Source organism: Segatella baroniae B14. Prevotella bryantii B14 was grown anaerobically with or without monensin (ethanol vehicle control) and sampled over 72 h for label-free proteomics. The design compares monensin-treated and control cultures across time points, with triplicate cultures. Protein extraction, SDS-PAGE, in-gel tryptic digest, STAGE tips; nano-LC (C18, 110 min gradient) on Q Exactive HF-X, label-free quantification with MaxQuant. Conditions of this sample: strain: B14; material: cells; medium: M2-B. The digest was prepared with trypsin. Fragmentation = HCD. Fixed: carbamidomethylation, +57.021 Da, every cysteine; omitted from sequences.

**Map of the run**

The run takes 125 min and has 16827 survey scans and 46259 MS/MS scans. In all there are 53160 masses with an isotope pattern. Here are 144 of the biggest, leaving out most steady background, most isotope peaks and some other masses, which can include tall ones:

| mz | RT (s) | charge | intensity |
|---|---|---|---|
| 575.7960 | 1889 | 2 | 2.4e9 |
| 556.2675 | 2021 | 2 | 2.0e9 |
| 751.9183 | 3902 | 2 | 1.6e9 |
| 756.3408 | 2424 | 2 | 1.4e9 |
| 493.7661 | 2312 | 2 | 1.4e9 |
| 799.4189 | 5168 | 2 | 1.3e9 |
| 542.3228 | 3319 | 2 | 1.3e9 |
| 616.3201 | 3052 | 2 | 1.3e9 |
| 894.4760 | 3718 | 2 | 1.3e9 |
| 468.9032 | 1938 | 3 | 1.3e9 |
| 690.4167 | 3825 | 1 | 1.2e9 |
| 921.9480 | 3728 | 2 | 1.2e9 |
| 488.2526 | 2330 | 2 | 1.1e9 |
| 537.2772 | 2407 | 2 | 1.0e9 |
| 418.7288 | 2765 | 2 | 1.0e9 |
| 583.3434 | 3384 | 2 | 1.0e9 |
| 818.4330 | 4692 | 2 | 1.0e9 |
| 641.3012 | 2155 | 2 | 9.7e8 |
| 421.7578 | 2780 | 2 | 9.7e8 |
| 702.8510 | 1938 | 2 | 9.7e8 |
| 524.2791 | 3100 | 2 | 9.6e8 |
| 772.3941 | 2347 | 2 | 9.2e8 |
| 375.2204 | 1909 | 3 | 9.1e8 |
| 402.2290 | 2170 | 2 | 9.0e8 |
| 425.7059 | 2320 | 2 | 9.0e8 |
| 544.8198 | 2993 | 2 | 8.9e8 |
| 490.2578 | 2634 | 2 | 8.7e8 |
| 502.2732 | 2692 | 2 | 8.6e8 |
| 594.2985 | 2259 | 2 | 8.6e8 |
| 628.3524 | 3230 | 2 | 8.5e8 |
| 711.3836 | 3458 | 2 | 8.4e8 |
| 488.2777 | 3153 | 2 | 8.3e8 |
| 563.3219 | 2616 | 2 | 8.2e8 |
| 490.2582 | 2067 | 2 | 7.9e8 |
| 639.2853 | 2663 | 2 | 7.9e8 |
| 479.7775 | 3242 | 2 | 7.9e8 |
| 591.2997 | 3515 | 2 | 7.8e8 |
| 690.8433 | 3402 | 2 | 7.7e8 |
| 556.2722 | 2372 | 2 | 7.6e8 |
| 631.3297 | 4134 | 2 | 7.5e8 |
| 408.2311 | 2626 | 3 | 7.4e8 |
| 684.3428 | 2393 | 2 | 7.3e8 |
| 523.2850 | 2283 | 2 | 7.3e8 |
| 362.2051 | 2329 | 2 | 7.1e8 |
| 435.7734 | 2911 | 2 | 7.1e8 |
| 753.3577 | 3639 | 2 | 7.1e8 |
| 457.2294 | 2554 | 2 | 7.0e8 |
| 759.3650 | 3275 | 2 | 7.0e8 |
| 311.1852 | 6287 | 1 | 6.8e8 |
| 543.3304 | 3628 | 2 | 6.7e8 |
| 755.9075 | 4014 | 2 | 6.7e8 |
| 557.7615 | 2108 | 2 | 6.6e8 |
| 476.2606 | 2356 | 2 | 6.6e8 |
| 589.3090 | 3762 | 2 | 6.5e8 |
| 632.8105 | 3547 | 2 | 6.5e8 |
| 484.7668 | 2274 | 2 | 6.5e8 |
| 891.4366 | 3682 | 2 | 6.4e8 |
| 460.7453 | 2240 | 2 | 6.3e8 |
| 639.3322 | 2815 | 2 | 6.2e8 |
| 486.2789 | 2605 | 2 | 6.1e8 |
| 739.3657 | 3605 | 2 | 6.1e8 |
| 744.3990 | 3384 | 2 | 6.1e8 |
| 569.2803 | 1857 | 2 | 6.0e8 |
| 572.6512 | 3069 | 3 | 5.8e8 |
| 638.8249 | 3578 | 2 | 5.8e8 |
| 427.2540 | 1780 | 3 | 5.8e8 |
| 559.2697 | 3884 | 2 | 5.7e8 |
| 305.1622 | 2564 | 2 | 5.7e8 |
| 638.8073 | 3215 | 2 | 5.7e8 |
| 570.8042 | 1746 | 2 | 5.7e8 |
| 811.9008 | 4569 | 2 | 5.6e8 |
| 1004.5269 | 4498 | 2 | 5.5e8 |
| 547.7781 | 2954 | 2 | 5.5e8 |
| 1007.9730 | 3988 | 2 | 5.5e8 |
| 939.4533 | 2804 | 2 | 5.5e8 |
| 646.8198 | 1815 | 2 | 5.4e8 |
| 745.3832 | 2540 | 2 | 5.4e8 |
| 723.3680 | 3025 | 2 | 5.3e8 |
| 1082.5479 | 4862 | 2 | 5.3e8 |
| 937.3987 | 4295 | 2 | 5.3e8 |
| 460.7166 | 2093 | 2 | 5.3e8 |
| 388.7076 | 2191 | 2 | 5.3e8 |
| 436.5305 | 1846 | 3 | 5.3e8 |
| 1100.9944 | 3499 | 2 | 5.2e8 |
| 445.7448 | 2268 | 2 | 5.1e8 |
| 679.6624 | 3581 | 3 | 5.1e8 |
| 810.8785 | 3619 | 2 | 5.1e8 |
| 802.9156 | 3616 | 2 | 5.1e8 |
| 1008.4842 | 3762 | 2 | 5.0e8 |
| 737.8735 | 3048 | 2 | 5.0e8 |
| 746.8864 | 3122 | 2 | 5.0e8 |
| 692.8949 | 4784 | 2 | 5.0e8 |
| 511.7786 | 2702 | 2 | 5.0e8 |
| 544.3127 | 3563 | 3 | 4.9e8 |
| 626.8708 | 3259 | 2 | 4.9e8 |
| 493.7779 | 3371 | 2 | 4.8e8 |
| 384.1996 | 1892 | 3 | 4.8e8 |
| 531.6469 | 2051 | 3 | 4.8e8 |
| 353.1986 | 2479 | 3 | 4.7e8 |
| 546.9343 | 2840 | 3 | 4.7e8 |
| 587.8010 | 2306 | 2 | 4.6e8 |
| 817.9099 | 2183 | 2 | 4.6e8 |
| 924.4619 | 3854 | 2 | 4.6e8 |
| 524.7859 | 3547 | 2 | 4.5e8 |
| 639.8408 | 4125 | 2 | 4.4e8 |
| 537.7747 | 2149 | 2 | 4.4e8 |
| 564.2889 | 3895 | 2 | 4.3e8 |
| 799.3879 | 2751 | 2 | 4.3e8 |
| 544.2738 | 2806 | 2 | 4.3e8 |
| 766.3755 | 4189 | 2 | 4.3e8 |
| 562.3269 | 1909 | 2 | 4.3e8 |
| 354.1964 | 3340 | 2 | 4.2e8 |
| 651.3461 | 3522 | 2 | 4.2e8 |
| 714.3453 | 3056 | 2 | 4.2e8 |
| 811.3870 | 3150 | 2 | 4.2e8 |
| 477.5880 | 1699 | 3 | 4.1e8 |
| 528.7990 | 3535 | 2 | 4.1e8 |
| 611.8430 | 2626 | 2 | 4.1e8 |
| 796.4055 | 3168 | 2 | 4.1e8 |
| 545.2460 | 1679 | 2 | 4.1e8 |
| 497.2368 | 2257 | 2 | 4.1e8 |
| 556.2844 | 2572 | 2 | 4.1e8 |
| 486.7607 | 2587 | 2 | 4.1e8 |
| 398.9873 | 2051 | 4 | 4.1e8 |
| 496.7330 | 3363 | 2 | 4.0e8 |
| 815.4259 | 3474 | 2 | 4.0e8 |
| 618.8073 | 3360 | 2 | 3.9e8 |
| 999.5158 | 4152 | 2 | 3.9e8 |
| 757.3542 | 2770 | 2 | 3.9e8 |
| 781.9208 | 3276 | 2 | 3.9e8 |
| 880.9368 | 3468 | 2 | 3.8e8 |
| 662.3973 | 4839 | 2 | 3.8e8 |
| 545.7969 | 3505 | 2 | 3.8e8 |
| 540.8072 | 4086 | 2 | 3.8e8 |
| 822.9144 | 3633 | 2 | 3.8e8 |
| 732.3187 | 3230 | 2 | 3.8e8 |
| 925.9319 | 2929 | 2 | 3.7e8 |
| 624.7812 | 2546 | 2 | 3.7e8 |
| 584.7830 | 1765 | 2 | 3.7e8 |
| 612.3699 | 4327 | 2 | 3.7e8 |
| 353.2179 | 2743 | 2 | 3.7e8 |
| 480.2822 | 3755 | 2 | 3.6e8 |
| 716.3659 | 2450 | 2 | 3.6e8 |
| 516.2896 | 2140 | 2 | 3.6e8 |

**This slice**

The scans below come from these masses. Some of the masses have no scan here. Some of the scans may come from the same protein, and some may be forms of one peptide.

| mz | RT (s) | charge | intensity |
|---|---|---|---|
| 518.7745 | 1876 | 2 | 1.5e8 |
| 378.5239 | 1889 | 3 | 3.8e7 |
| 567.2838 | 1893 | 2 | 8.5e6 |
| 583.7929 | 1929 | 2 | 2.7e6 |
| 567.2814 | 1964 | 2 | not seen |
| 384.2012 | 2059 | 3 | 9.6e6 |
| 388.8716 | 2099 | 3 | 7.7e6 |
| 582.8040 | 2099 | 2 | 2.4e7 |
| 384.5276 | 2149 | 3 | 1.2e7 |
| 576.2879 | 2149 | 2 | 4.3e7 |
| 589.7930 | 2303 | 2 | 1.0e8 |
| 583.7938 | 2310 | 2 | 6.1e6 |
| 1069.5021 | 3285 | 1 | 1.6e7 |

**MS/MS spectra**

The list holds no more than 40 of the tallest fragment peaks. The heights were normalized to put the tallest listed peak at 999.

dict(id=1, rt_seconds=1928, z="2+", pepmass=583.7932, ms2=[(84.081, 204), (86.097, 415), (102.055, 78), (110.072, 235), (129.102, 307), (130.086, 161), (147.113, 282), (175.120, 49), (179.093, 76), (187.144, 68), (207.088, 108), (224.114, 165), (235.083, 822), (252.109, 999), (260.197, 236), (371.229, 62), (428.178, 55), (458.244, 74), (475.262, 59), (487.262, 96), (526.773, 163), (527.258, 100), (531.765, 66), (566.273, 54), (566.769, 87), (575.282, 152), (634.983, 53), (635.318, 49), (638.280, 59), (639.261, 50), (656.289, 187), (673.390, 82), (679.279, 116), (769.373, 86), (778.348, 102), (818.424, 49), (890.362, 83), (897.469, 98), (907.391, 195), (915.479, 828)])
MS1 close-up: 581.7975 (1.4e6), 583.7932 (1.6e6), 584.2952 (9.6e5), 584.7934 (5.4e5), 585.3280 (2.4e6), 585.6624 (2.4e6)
Assignments:
ion	m/z
y1	147.11
y2	260.20
y6	673.39
y8	915.48
y8++	458.24
y9++	526.77
b2	252.11
b6	679.28
b7	778.35
b8	907.39
y1-H2O	129.10
y1-NH3	130.09
y3-H2O	371.23
y8-H2O	897.47
b2-NH3	235.08
b8-NH3	890.36
a2	224.11
precursor-NH3++	575.28
P(+15.99)EAN internal	428.18
P(+15.99)EANVE internal	656.29
imm. K-NH3	84.08
imm. L/I	86.10
imm. E	102.06
imm. H	110.07
Likeliest peptide: NHP(+15.99)EANVEIK
Reliability: about even, 55%
Lower-ranked matches: something else (about even, 45%)
From: Putative immunoreactive 43 kDa antigen PG32 (PBR_2501, D8DZE1, Segatella baroniae), if the peptide is right

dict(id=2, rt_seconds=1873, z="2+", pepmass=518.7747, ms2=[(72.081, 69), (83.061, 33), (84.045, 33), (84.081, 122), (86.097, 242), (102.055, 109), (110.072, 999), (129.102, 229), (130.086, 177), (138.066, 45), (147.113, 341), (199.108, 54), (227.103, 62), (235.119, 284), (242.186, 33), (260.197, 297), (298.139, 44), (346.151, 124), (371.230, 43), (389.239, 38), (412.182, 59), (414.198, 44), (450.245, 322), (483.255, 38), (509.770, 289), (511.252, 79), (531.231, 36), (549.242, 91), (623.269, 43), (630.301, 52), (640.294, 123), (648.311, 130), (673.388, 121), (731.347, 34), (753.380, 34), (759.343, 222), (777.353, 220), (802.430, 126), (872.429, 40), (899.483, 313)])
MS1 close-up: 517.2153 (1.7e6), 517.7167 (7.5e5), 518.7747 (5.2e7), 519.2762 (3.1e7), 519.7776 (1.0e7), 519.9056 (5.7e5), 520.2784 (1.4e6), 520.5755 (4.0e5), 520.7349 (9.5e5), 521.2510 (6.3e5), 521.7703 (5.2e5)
Assignments:
ion	m/z
y1	147.11
y2	260.20
y3	389.24
y6	673.39
y7	802.43
y8	899.48
y8++	450.25
b2	235.12
b5	549.24
b6	648.31
b7	777.35
y1-H2O	129.10
y1-NH3	130.09
y2-H2O	242.19
y3-H2O	371.23
b3-H2O	346.15
b5-H2O	531.23
b6-H2O	630.30
b7-H2O	759.34
b8-H2O	872.43
precursor-H2O++	509.77
PE-CO internal	199.11
PE internal	227.10
PEA internal	298.14
PEAN internal	412.18
EANV internal	414.20
PEANV internal	511.25
PEANVE internal	640.29
imm. V	72.08
imm. E-H2O	84.05
imm. K-NH3	84.08
imm. L/I	86.10
imm. E	102.06
imm. H	110.07
Likeliest peptide: HPEANVEIK
Reliability: almost certain, 99%
Lower-ranked matches: nothing close
From: Putative immunoreactive 43 kDa antigen PG32 (PBR_2501, D8DZE1, Segatella baroniae)

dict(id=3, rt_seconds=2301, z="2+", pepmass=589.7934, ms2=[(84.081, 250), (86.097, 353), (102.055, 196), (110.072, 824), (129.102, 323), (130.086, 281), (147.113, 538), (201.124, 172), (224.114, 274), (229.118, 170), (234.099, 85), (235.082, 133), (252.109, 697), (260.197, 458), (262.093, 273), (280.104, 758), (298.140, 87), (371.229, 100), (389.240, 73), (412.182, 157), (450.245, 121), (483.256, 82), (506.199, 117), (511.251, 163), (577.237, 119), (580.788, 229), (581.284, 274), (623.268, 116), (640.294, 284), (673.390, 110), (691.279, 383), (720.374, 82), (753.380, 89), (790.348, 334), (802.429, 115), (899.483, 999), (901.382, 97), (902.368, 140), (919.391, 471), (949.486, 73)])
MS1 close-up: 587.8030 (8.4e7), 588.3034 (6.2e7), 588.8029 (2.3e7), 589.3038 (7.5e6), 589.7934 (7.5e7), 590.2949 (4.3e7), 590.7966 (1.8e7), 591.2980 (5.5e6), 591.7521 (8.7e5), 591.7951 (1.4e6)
Relative to scan 2, this peptide measures about 142.04 Da heavier. Recurring here: that scan's y1, y2, y3, y6, y7, y8 and y8++. Shifted by that mass: scan 2's b5 to 691.28 (b6 here), b6 to 790.35 (b7 here), b7 to 919.39 (b8 here).
Assignments:
ion	m/z
y1	147.11
y2	260.20
y3	389.24
y6	673.39
y7	802.43
y8	899.48
y8++	450.25
b2	280.10
b4	506.20
b5	577.24
b6	691.28
b7	790.35
b8	919.39
y1-H2O	129.10
y1-NH3	130.09
y3-H2O	371.23
b2-H2O	262.09
b8-H2O	901.38
b8-NH3	902.37
a2	252.11
precursor-H2O++	580.79
precursor-NH3++	581.28
VE-CO internal	201.12
VE internal	229.12
PEA internal	298.14
PEAN internal	412.18
PEANV internal	511.25
PEANVE internal	640.29
imm. K-NH3	84.08
imm. L/I	86.10
imm. E	102.06
imm. H	110.07
Likeliest peptide: (+27.99)-NHPEANVEIK
Reliability: highly likely, 90%
Lower-ranked matches: nothing close
From: Putative immunoreactive 43 kDa antigen PG32 (PBR_2501, D8DZE1, Segatella baroniae)

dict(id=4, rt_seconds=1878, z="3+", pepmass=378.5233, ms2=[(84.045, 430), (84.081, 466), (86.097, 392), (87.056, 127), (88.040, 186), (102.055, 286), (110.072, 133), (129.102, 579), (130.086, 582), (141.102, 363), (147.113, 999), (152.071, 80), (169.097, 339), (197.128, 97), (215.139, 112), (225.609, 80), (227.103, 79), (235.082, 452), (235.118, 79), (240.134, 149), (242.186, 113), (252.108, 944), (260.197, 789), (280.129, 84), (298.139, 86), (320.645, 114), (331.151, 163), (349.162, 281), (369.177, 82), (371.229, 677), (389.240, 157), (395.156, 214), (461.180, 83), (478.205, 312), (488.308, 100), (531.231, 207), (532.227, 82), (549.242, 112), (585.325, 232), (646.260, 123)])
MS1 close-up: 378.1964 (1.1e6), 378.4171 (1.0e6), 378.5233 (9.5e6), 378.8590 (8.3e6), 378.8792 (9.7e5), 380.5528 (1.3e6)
Relative to scan 3, the neutral mass is about 45.02 Da lighter. Recurring here: that scan's y1, y2 and y3. Moved by the same mass: scan 3's b6 to 646.26.
Assignments:
ion	m/z
y1	147.11
y2	260.20
y3	389.24
y4	488.31
y5	585.33
b2	252.11
b3	349.16
b4	478.21
b5	549.24
b6	646.26
y1-H2O	129.10
y1-NH3	130.09
y2-H2O	242.19
y3-H2O	371.23
b2-NH3	235.08
b3-H2O	331.15
b4-NH3	461.18
b5-H2O	531.23
a1	87.06
PE internal	227.10
HP internal	235.12
PEA-H2O internal	280.13
PEA internal	298.14
PEAN(-17.03) internal	395.16
imm. E-H2O	84.05
imm. K-NH3	84.08
imm. L/I	86.10
imm. E	102.06
imm. H	110.07
Likeliest peptide: NHPEAN(-17.03)VEIK
Reliability: highly likely, 90%
Lower-ranked matches: nothing close
From: Putative immunoreactive 43 kDa antigen PG32 (PBR_2501, D8DZE1, Segatella baroniae)

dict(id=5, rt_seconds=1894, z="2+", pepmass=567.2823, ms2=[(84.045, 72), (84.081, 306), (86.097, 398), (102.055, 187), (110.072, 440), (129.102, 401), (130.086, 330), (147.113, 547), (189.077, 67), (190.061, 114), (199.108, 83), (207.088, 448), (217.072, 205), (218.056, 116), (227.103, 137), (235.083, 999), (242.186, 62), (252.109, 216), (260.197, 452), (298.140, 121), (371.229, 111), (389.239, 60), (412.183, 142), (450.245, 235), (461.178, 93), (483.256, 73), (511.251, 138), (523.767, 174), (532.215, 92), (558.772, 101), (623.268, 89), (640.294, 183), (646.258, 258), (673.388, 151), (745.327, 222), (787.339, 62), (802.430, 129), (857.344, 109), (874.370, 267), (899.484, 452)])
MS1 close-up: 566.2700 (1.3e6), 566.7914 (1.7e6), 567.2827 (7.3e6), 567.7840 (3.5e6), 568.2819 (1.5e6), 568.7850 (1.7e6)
The same neutral mass as scan 4, in a different charge state and at about the same time. A modification may sit on another residue here, which would move the fragments between the two sites. The peaks in common include that scan's b6, y1, y2 and y3.
Assignments:
ion	m/z
y1	147.11
y2	260.20
y3	389.24
y6	673.39
y7	802.43
y8	899.48
y8++	450.25
b2	235.08
b4	461.18
b5	532.22
b6	646.26
b7	745.33
b8	874.37
y1-H2O	129.10
y1-NH3	130.09
y2-H2O	242.19
y3-H2O	371.23
b2-H2O	217.07
b2-NH3	218.06
b8-NH3	857.34
a2	207.09
precursor-NH3++	558.77
PE-CO internal	199.11
PE internal	227.10
PEA internal	298.14
PEAN internal	412.18
PEANV internal	511.25
PEANVE internal	640.29
imm. E-H2O	84.05
imm. K-NH3	84.08
imm. L/I	86.10
imm. E	102.06
imm. H	110.07
Likeliest peptide: N(-17.03)HPEANVEIK
Reliability: more likely than not, 75%
Lower-ranked matches: something else (less likely, 25%)
From: Putative immunoreactive 43 kDa antigen PG32 (PBR_2501, D8DZE1, Segatella baroniae), if the peptide is right

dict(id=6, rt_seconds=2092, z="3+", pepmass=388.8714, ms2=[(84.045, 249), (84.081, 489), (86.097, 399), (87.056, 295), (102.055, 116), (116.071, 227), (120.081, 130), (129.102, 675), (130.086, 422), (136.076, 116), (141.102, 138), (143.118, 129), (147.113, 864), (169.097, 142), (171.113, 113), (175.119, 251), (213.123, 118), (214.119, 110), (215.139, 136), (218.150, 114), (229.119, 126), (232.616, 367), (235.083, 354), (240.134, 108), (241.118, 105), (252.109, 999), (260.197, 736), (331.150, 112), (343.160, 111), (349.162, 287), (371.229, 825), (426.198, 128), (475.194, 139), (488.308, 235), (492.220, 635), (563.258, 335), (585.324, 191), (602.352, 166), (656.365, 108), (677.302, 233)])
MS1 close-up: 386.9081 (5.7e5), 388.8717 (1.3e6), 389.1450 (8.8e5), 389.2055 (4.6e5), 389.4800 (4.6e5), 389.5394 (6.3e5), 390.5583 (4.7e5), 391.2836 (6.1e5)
Compared with scan 3, this peptide measures about 13.98 Da lighter. Shared peaks include that scan's y1 and y2. Moved by the same mass: that scan's b4 to 492.22, b5 to 563.26, b6 to 677.30.
Assignments:
ion	m/z
y1	147.11
y2	260.20
y4	488.31
y5	602.35
b2	252.11
b3	349.16
b4	492.22
b5	563.26
b6	677.30
y1-H2O	129.10
y1-NH3	130.09
y3-H2O	371.23
y5-NH3	585.32
y6-NH3	656.37
b2-NH3	235.08
b3-H2O	331.15
b4-NH3	475.19
a1	87.06
PE(+14.02)-CO internal	213.12
NV internal	214.12
VE internal	229.12
PE(+14.02) internal	241.12
NVE internal	343.16
PE(+14.02)AN internal	426.20
imm. E-H2O	84.05
imm. K-NH3	84.08
imm. L/I	86.10
imm. E	102.06
Likeliest peptide: NHPE(+14.02)ANVEIK
Reliability: highly likely, 90%
Lower-ranked matches: nothing close
From: Putative immunoreactive 43 kDa antigen PG32 (PBR_2501, D8DZE1, Segatella baroniae)

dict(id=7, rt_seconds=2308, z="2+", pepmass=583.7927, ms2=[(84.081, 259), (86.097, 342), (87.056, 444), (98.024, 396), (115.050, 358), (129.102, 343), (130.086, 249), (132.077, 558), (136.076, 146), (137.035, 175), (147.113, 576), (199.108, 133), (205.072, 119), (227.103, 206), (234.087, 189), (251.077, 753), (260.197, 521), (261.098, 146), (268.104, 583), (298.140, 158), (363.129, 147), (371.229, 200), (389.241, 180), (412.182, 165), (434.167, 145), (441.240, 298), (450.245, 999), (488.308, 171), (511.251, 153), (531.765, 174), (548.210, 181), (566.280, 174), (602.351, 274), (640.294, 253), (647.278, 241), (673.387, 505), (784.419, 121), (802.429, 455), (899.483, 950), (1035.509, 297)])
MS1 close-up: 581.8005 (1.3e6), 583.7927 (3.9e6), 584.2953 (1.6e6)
Relative to scan 6, this peptide measures about 1.98 Da heavier. Recurring here: that scan's y1, y2, y4 and y5.
Assignments:
ion	m/z
y1	147.11
y2	260.20
y3	389.24
y4	488.31
y5	602.35
y6	673.39
y7	802.43
y8	899.48
y8++	450.25
b2	268.10
y1-H2O	129.10
y1-NH3	130.09
y3-H2O	371.23
y7-H2O	784.42
y8-H2O++	441.24
y9-NH3	1035.51
b2-NH3	251.08
b5-NH3	548.21
a1	87.06
PE-CO internal	199.11
PE internal	227.10
PEA internal	298.14
PEAN internal	412.18
PEANV internal	511.25
PEANVE internal	640.29
imm. K-NH3	84.08
imm. L/I	86.10
Likeliest peptide: NH(+15.99)PEANVEIK
Reliability: more likely than not, 75%
Lower-ranked matches: something else (less likely, 25%)
From: Putative immunoreactive 43 kDa antigen PG32 (PBR_2501, D8DZE1, Segatella baroniae), if the peptide is right

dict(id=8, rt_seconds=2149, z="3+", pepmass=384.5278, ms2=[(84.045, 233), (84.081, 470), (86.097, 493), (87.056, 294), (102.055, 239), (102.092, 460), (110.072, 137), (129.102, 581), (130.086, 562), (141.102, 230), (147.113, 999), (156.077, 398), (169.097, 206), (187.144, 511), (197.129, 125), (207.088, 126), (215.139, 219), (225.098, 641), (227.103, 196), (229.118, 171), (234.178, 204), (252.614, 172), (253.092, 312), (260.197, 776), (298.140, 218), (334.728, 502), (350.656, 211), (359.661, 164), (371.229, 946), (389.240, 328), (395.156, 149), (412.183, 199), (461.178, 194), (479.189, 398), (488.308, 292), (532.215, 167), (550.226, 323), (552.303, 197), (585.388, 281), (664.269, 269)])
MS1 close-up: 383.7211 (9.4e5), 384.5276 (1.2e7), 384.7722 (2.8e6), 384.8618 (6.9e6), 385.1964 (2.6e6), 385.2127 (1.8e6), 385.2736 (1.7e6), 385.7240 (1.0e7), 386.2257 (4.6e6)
Compared with scan 6, the neutral mass is about 13.03 Da lighter. Shared peaks include scan 6's y1, y2 and y4. Moved by the same mass: that scan's b4 to 479.19, b5 to 550.23, b6 to 664.27.
Assignments:
ion	m/z
y1	147.11
y2	260.20
y3	389.24
y4	488.31
b2	253.09
b4	479.19
b5	550.23
b6	664.27
y1-H2O	129.10
y1-NH3	130.09
y3-H2O	371.23
b4-H2O	461.18
b5-H2O	532.22
a2	225.10
PE internal	227.10
VE internal	229.12
PEA internal	298.14
PEAN internal	412.18
imm. E-H2O	84.05
imm. K-NH3	84.08
imm. L/I	86.10
imm. N	87.06
imm. E	102.06
imm. H	110.07
Likeliest peptide: N(+0.98)HPEANVEIK
Reliability: almost certain, 99%
Lower-ranked matches: nothing close
From: Putative immunoreactive 43 kDa antigen PG32 (PBR_2501, D8DZE1, Segatella baroniae)

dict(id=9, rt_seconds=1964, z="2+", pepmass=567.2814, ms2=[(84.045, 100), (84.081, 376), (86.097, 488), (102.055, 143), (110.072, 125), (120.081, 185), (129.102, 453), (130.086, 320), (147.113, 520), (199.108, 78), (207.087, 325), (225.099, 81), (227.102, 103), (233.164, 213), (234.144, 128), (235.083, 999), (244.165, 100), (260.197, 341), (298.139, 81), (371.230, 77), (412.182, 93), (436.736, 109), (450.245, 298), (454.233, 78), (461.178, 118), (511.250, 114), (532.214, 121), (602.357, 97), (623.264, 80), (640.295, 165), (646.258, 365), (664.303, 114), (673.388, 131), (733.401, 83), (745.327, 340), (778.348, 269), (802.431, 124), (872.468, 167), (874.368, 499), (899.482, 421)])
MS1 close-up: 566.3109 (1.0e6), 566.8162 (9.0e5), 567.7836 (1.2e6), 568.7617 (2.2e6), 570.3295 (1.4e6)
Same neutral mass as scan 4, at another charge. A modification may sit on another residue here, which would move the fragments between the two sites. Shared peaks include that scan's b6, y1 and y2.
Assignments:
ion	m/z
y1	147.11
y2	260.20
y5	602.36
y6	673.39
y7	802.43
y8	899.48
y8++	450.25
b2	235.08
b4	461.18
b5	532.21
b6	646.26
b7	745.33
b8	874.37
y1-H2O	129.10
y1-NH3	130.09
y3-H2O	371.23
a2	207.09
PE-CO internal	199.11
PE internal	227.10
PEA internal	298.14
PEAN internal	412.18
PEANV internal	511.25
PEANVE internal	640.30
imm. E-H2O	84.05
imm. K-NH3	84.08
imm. L/I	86.10
imm. E	102.06
imm. H	110.07
Likeliest peptide: N(-17.03)HPEANVEIK
Reliability: more likely than not, 75%
Lower-ranked matches: something else (less likely, 25%)
From: Putative immunoreactive 43 kDa antigen PG32 (PBR_2501, D8DZE1, Segatella baroniae), if the peptide is right

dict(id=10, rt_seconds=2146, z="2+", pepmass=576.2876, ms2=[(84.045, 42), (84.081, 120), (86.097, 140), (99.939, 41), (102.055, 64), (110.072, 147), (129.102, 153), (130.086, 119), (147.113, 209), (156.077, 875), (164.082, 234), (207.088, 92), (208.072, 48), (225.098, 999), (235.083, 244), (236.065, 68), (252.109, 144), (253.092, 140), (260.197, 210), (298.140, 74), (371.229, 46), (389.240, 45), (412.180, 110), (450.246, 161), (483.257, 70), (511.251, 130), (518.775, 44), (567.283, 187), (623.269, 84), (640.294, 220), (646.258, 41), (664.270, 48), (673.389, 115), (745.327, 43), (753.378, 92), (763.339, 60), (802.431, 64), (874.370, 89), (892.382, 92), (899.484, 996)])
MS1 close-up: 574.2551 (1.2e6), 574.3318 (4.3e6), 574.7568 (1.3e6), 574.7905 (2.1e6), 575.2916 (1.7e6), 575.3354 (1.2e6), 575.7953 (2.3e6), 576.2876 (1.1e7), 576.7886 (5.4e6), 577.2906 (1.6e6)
Same neutral mass as scan 8, at another charge and at about the same time. Shared peaks include scan 8's b2, b6, y1, y2 and y3.
Assignments:
ion	m/z
y1	147.11
y2	260.20
y3	389.24
y6	673.39
y7	802.43
y8	899.48
y8++	450.25
y9++	518.78
b2	253.09
b6	664.27
b7	763.34
b8	892.38
y1-H2O	129.10
y1-NH3	130.09
y3-H2O	371.23
b2-H2O	235.08
b2-NH3	236.07
b6-H2O	646.26
b7-H2O	745.33
b8-H2O	874.37
a2	225.10
precursor-H2O++	567.28
PEA internal	298.14
PEAN internal	412.18
PEANV internal	511.25
PEANVE internal	640.29
imm. E-H2O	84.05
imm. K-NH3	84.08
imm. L/I	86.10
imm. E	102.06
imm. H	110.07
Likeliest peptide: N(+0.98)HPEANVEIK
Reliability: almost certain, 99%
Lower-ranked matches: nothing close
From: Putative immunoreactive 43 kDa antigen PG32 (PBR_2501, D8DZE1, Segatella baroniae)

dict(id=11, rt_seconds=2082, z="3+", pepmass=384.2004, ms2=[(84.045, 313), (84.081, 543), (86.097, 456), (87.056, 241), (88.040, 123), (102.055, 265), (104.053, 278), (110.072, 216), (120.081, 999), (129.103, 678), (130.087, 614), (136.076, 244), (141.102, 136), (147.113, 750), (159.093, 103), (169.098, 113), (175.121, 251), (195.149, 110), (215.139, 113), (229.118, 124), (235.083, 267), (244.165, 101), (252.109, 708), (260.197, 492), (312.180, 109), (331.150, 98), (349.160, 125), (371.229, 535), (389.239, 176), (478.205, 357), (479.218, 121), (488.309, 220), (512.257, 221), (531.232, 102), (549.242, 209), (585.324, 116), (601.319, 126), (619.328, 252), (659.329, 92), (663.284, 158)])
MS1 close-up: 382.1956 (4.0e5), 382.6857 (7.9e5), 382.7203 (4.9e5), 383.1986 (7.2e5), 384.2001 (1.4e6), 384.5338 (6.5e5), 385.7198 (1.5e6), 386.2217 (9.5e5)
Relative to scan 10, this peptide measures about 0.98 Da lighter. Recurring here: that scan's y1, y2 and y3. Moved by the same mass: that scan's b2 to 252.11, b6 to 663.28.
Assignments:
ion	m/z
y1	147.11
y2	260.20
y3	389.24
y4	488.31
b2	252.11
b3	349.16
b4	478.21
b5	549.24
b6	663.28
y1-H2O	129.10
y1-NH3	130.09
y3-H2O	371.23
y5-NH3	585.32
b2-NH3	235.08
b3-H2O	331.15
b5-H2O	531.23
a1	87.06
VE internal	229.12
imm. E-H2O	84.05
imm. K-NH3	84.08
imm. L/I	86.10
imm. E	102.06
imm. H	110.07
Likeliest peptide: NHPEANVEIK
Reliability: almost certain, 99%
Lower-ranked matches: nothing close
From: Putative immunoreactive 43 kDa antigen PG32 (PBR_2501, D8DZE1, Segatella baroniae)

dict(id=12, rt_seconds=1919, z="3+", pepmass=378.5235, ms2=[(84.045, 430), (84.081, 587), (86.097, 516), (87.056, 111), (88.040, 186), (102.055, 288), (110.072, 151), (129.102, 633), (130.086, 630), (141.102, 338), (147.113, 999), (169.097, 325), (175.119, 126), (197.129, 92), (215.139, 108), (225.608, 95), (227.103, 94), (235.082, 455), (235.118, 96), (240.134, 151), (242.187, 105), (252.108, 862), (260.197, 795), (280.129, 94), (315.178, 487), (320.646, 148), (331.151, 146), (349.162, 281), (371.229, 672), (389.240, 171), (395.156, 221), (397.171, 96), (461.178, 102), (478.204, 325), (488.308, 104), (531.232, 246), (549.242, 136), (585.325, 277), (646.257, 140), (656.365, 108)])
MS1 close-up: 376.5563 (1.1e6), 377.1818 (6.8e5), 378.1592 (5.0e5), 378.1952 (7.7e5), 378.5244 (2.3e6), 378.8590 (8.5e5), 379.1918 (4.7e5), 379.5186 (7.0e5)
Same precursor as scan 4. Recurring here: scan 4's b4, b5, b6, y1, y2, y3, y4 and y5.
Assignments:
ion	m/z
y1	147.11
y2	260.20
y3	389.24
y4	488.31
y5	585.33
y6	656.37
b2	252.11
b3	349.16
b4	478.20
b5	549.24
b6	646.26
y1-H2O	129.10
y1-NH3	130.09
y2-H2O	242.19
y3-H2O	371.23
b2-NH3	235.08
b3-H2O	331.15
b4-NH3	461.18
b5-H2O	531.23
a1	87.06
PE internal	227.10
HP internal	235.12
PEAN(-17.03) internal	395.16
EAN(-17.03)V internal	397.17
imm. E-H2O	84.05
imm. K-NH3	84.08
imm. L/I	86.10
imm. E	102.06
imm. H	110.07
Likeliest peptide: NHPEAN(-17.03)VEIK
Reliability: highly likely, 90%
Lower-ranked matches: nothing close
From: Putative immunoreactive 43 kDa antigen PG32 (PBR_2501, D8DZE1, Segatella baroniae)

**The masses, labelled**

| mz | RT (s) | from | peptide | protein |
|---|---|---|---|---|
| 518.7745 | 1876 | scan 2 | HPEANVEIK | Putative immunoreactive 43 kDa antigen PG32 (D8DZE1) |
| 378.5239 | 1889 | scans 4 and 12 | NHPEAN(-17.03)VEIK | Putative immunoreactive 43 kDa antigen PG32 (D8DZE1) |
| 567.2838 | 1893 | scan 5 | N(-17.03)HPEANVEIK (uncertain) | Putative immunoreactive 43 kDa antigen PG32 (D8DZE1), if the peptide is right |
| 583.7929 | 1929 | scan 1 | NHP(+15.99)EANVEIK (uncertain) | Putative immunoreactive 43 kDa antigen PG32 (D8DZE1), if the peptide is right |
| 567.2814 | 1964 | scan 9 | N(-17.03)HPEANVEIK (uncertain) | Putative immunoreactive 43 kDa antigen PG32 (D8DZE1), if the peptide is right |
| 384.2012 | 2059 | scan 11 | NHPEANVEIK | Putative immunoreactive 43 kDa antigen PG32 (D8DZE1) |
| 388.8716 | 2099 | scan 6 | NHPE(+14.02)ANVEIK | Putative immunoreactive 43 kDa antigen PG32 (D8DZE1) |
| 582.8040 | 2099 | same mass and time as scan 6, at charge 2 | NHPE(+14.02)ANVEIK | Putative immunoreactive 43 kDa antigen PG32 (D8DZE1) |
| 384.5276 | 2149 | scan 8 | N(+0.98)HPEANVEIK | Putative immunoreactive 43 kDa antigen PG32 (D8DZE1) |
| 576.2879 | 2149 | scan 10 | N(+0.98)HPEANVEIK | Putative immunoreactive 43 kDa antigen PG32 (D8DZE1) |
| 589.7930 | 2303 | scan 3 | (+27.99)-NHPEANVEIK | Putative immunoreactive 43 kDa antigen PG32 (D8DZE1) |
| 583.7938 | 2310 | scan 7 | NH(+15.99)PEANVEIK (uncertain) | Putative immunoreactive 43 kDa antigen PG32 (D8DZE1), if the peptide is right |
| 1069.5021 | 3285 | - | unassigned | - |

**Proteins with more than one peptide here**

- Scans 2, 3, 4, 6, 8, 10, 11 and 12: 2 peptides of Putative immunoreactive 43 kDa antigen PG32 (PBR_2501, D8DZE1, Segatella baroniae). These scans cover residues 302-311 of its 378 residues. Scans 1, 5, 7 and 9 may belong here too.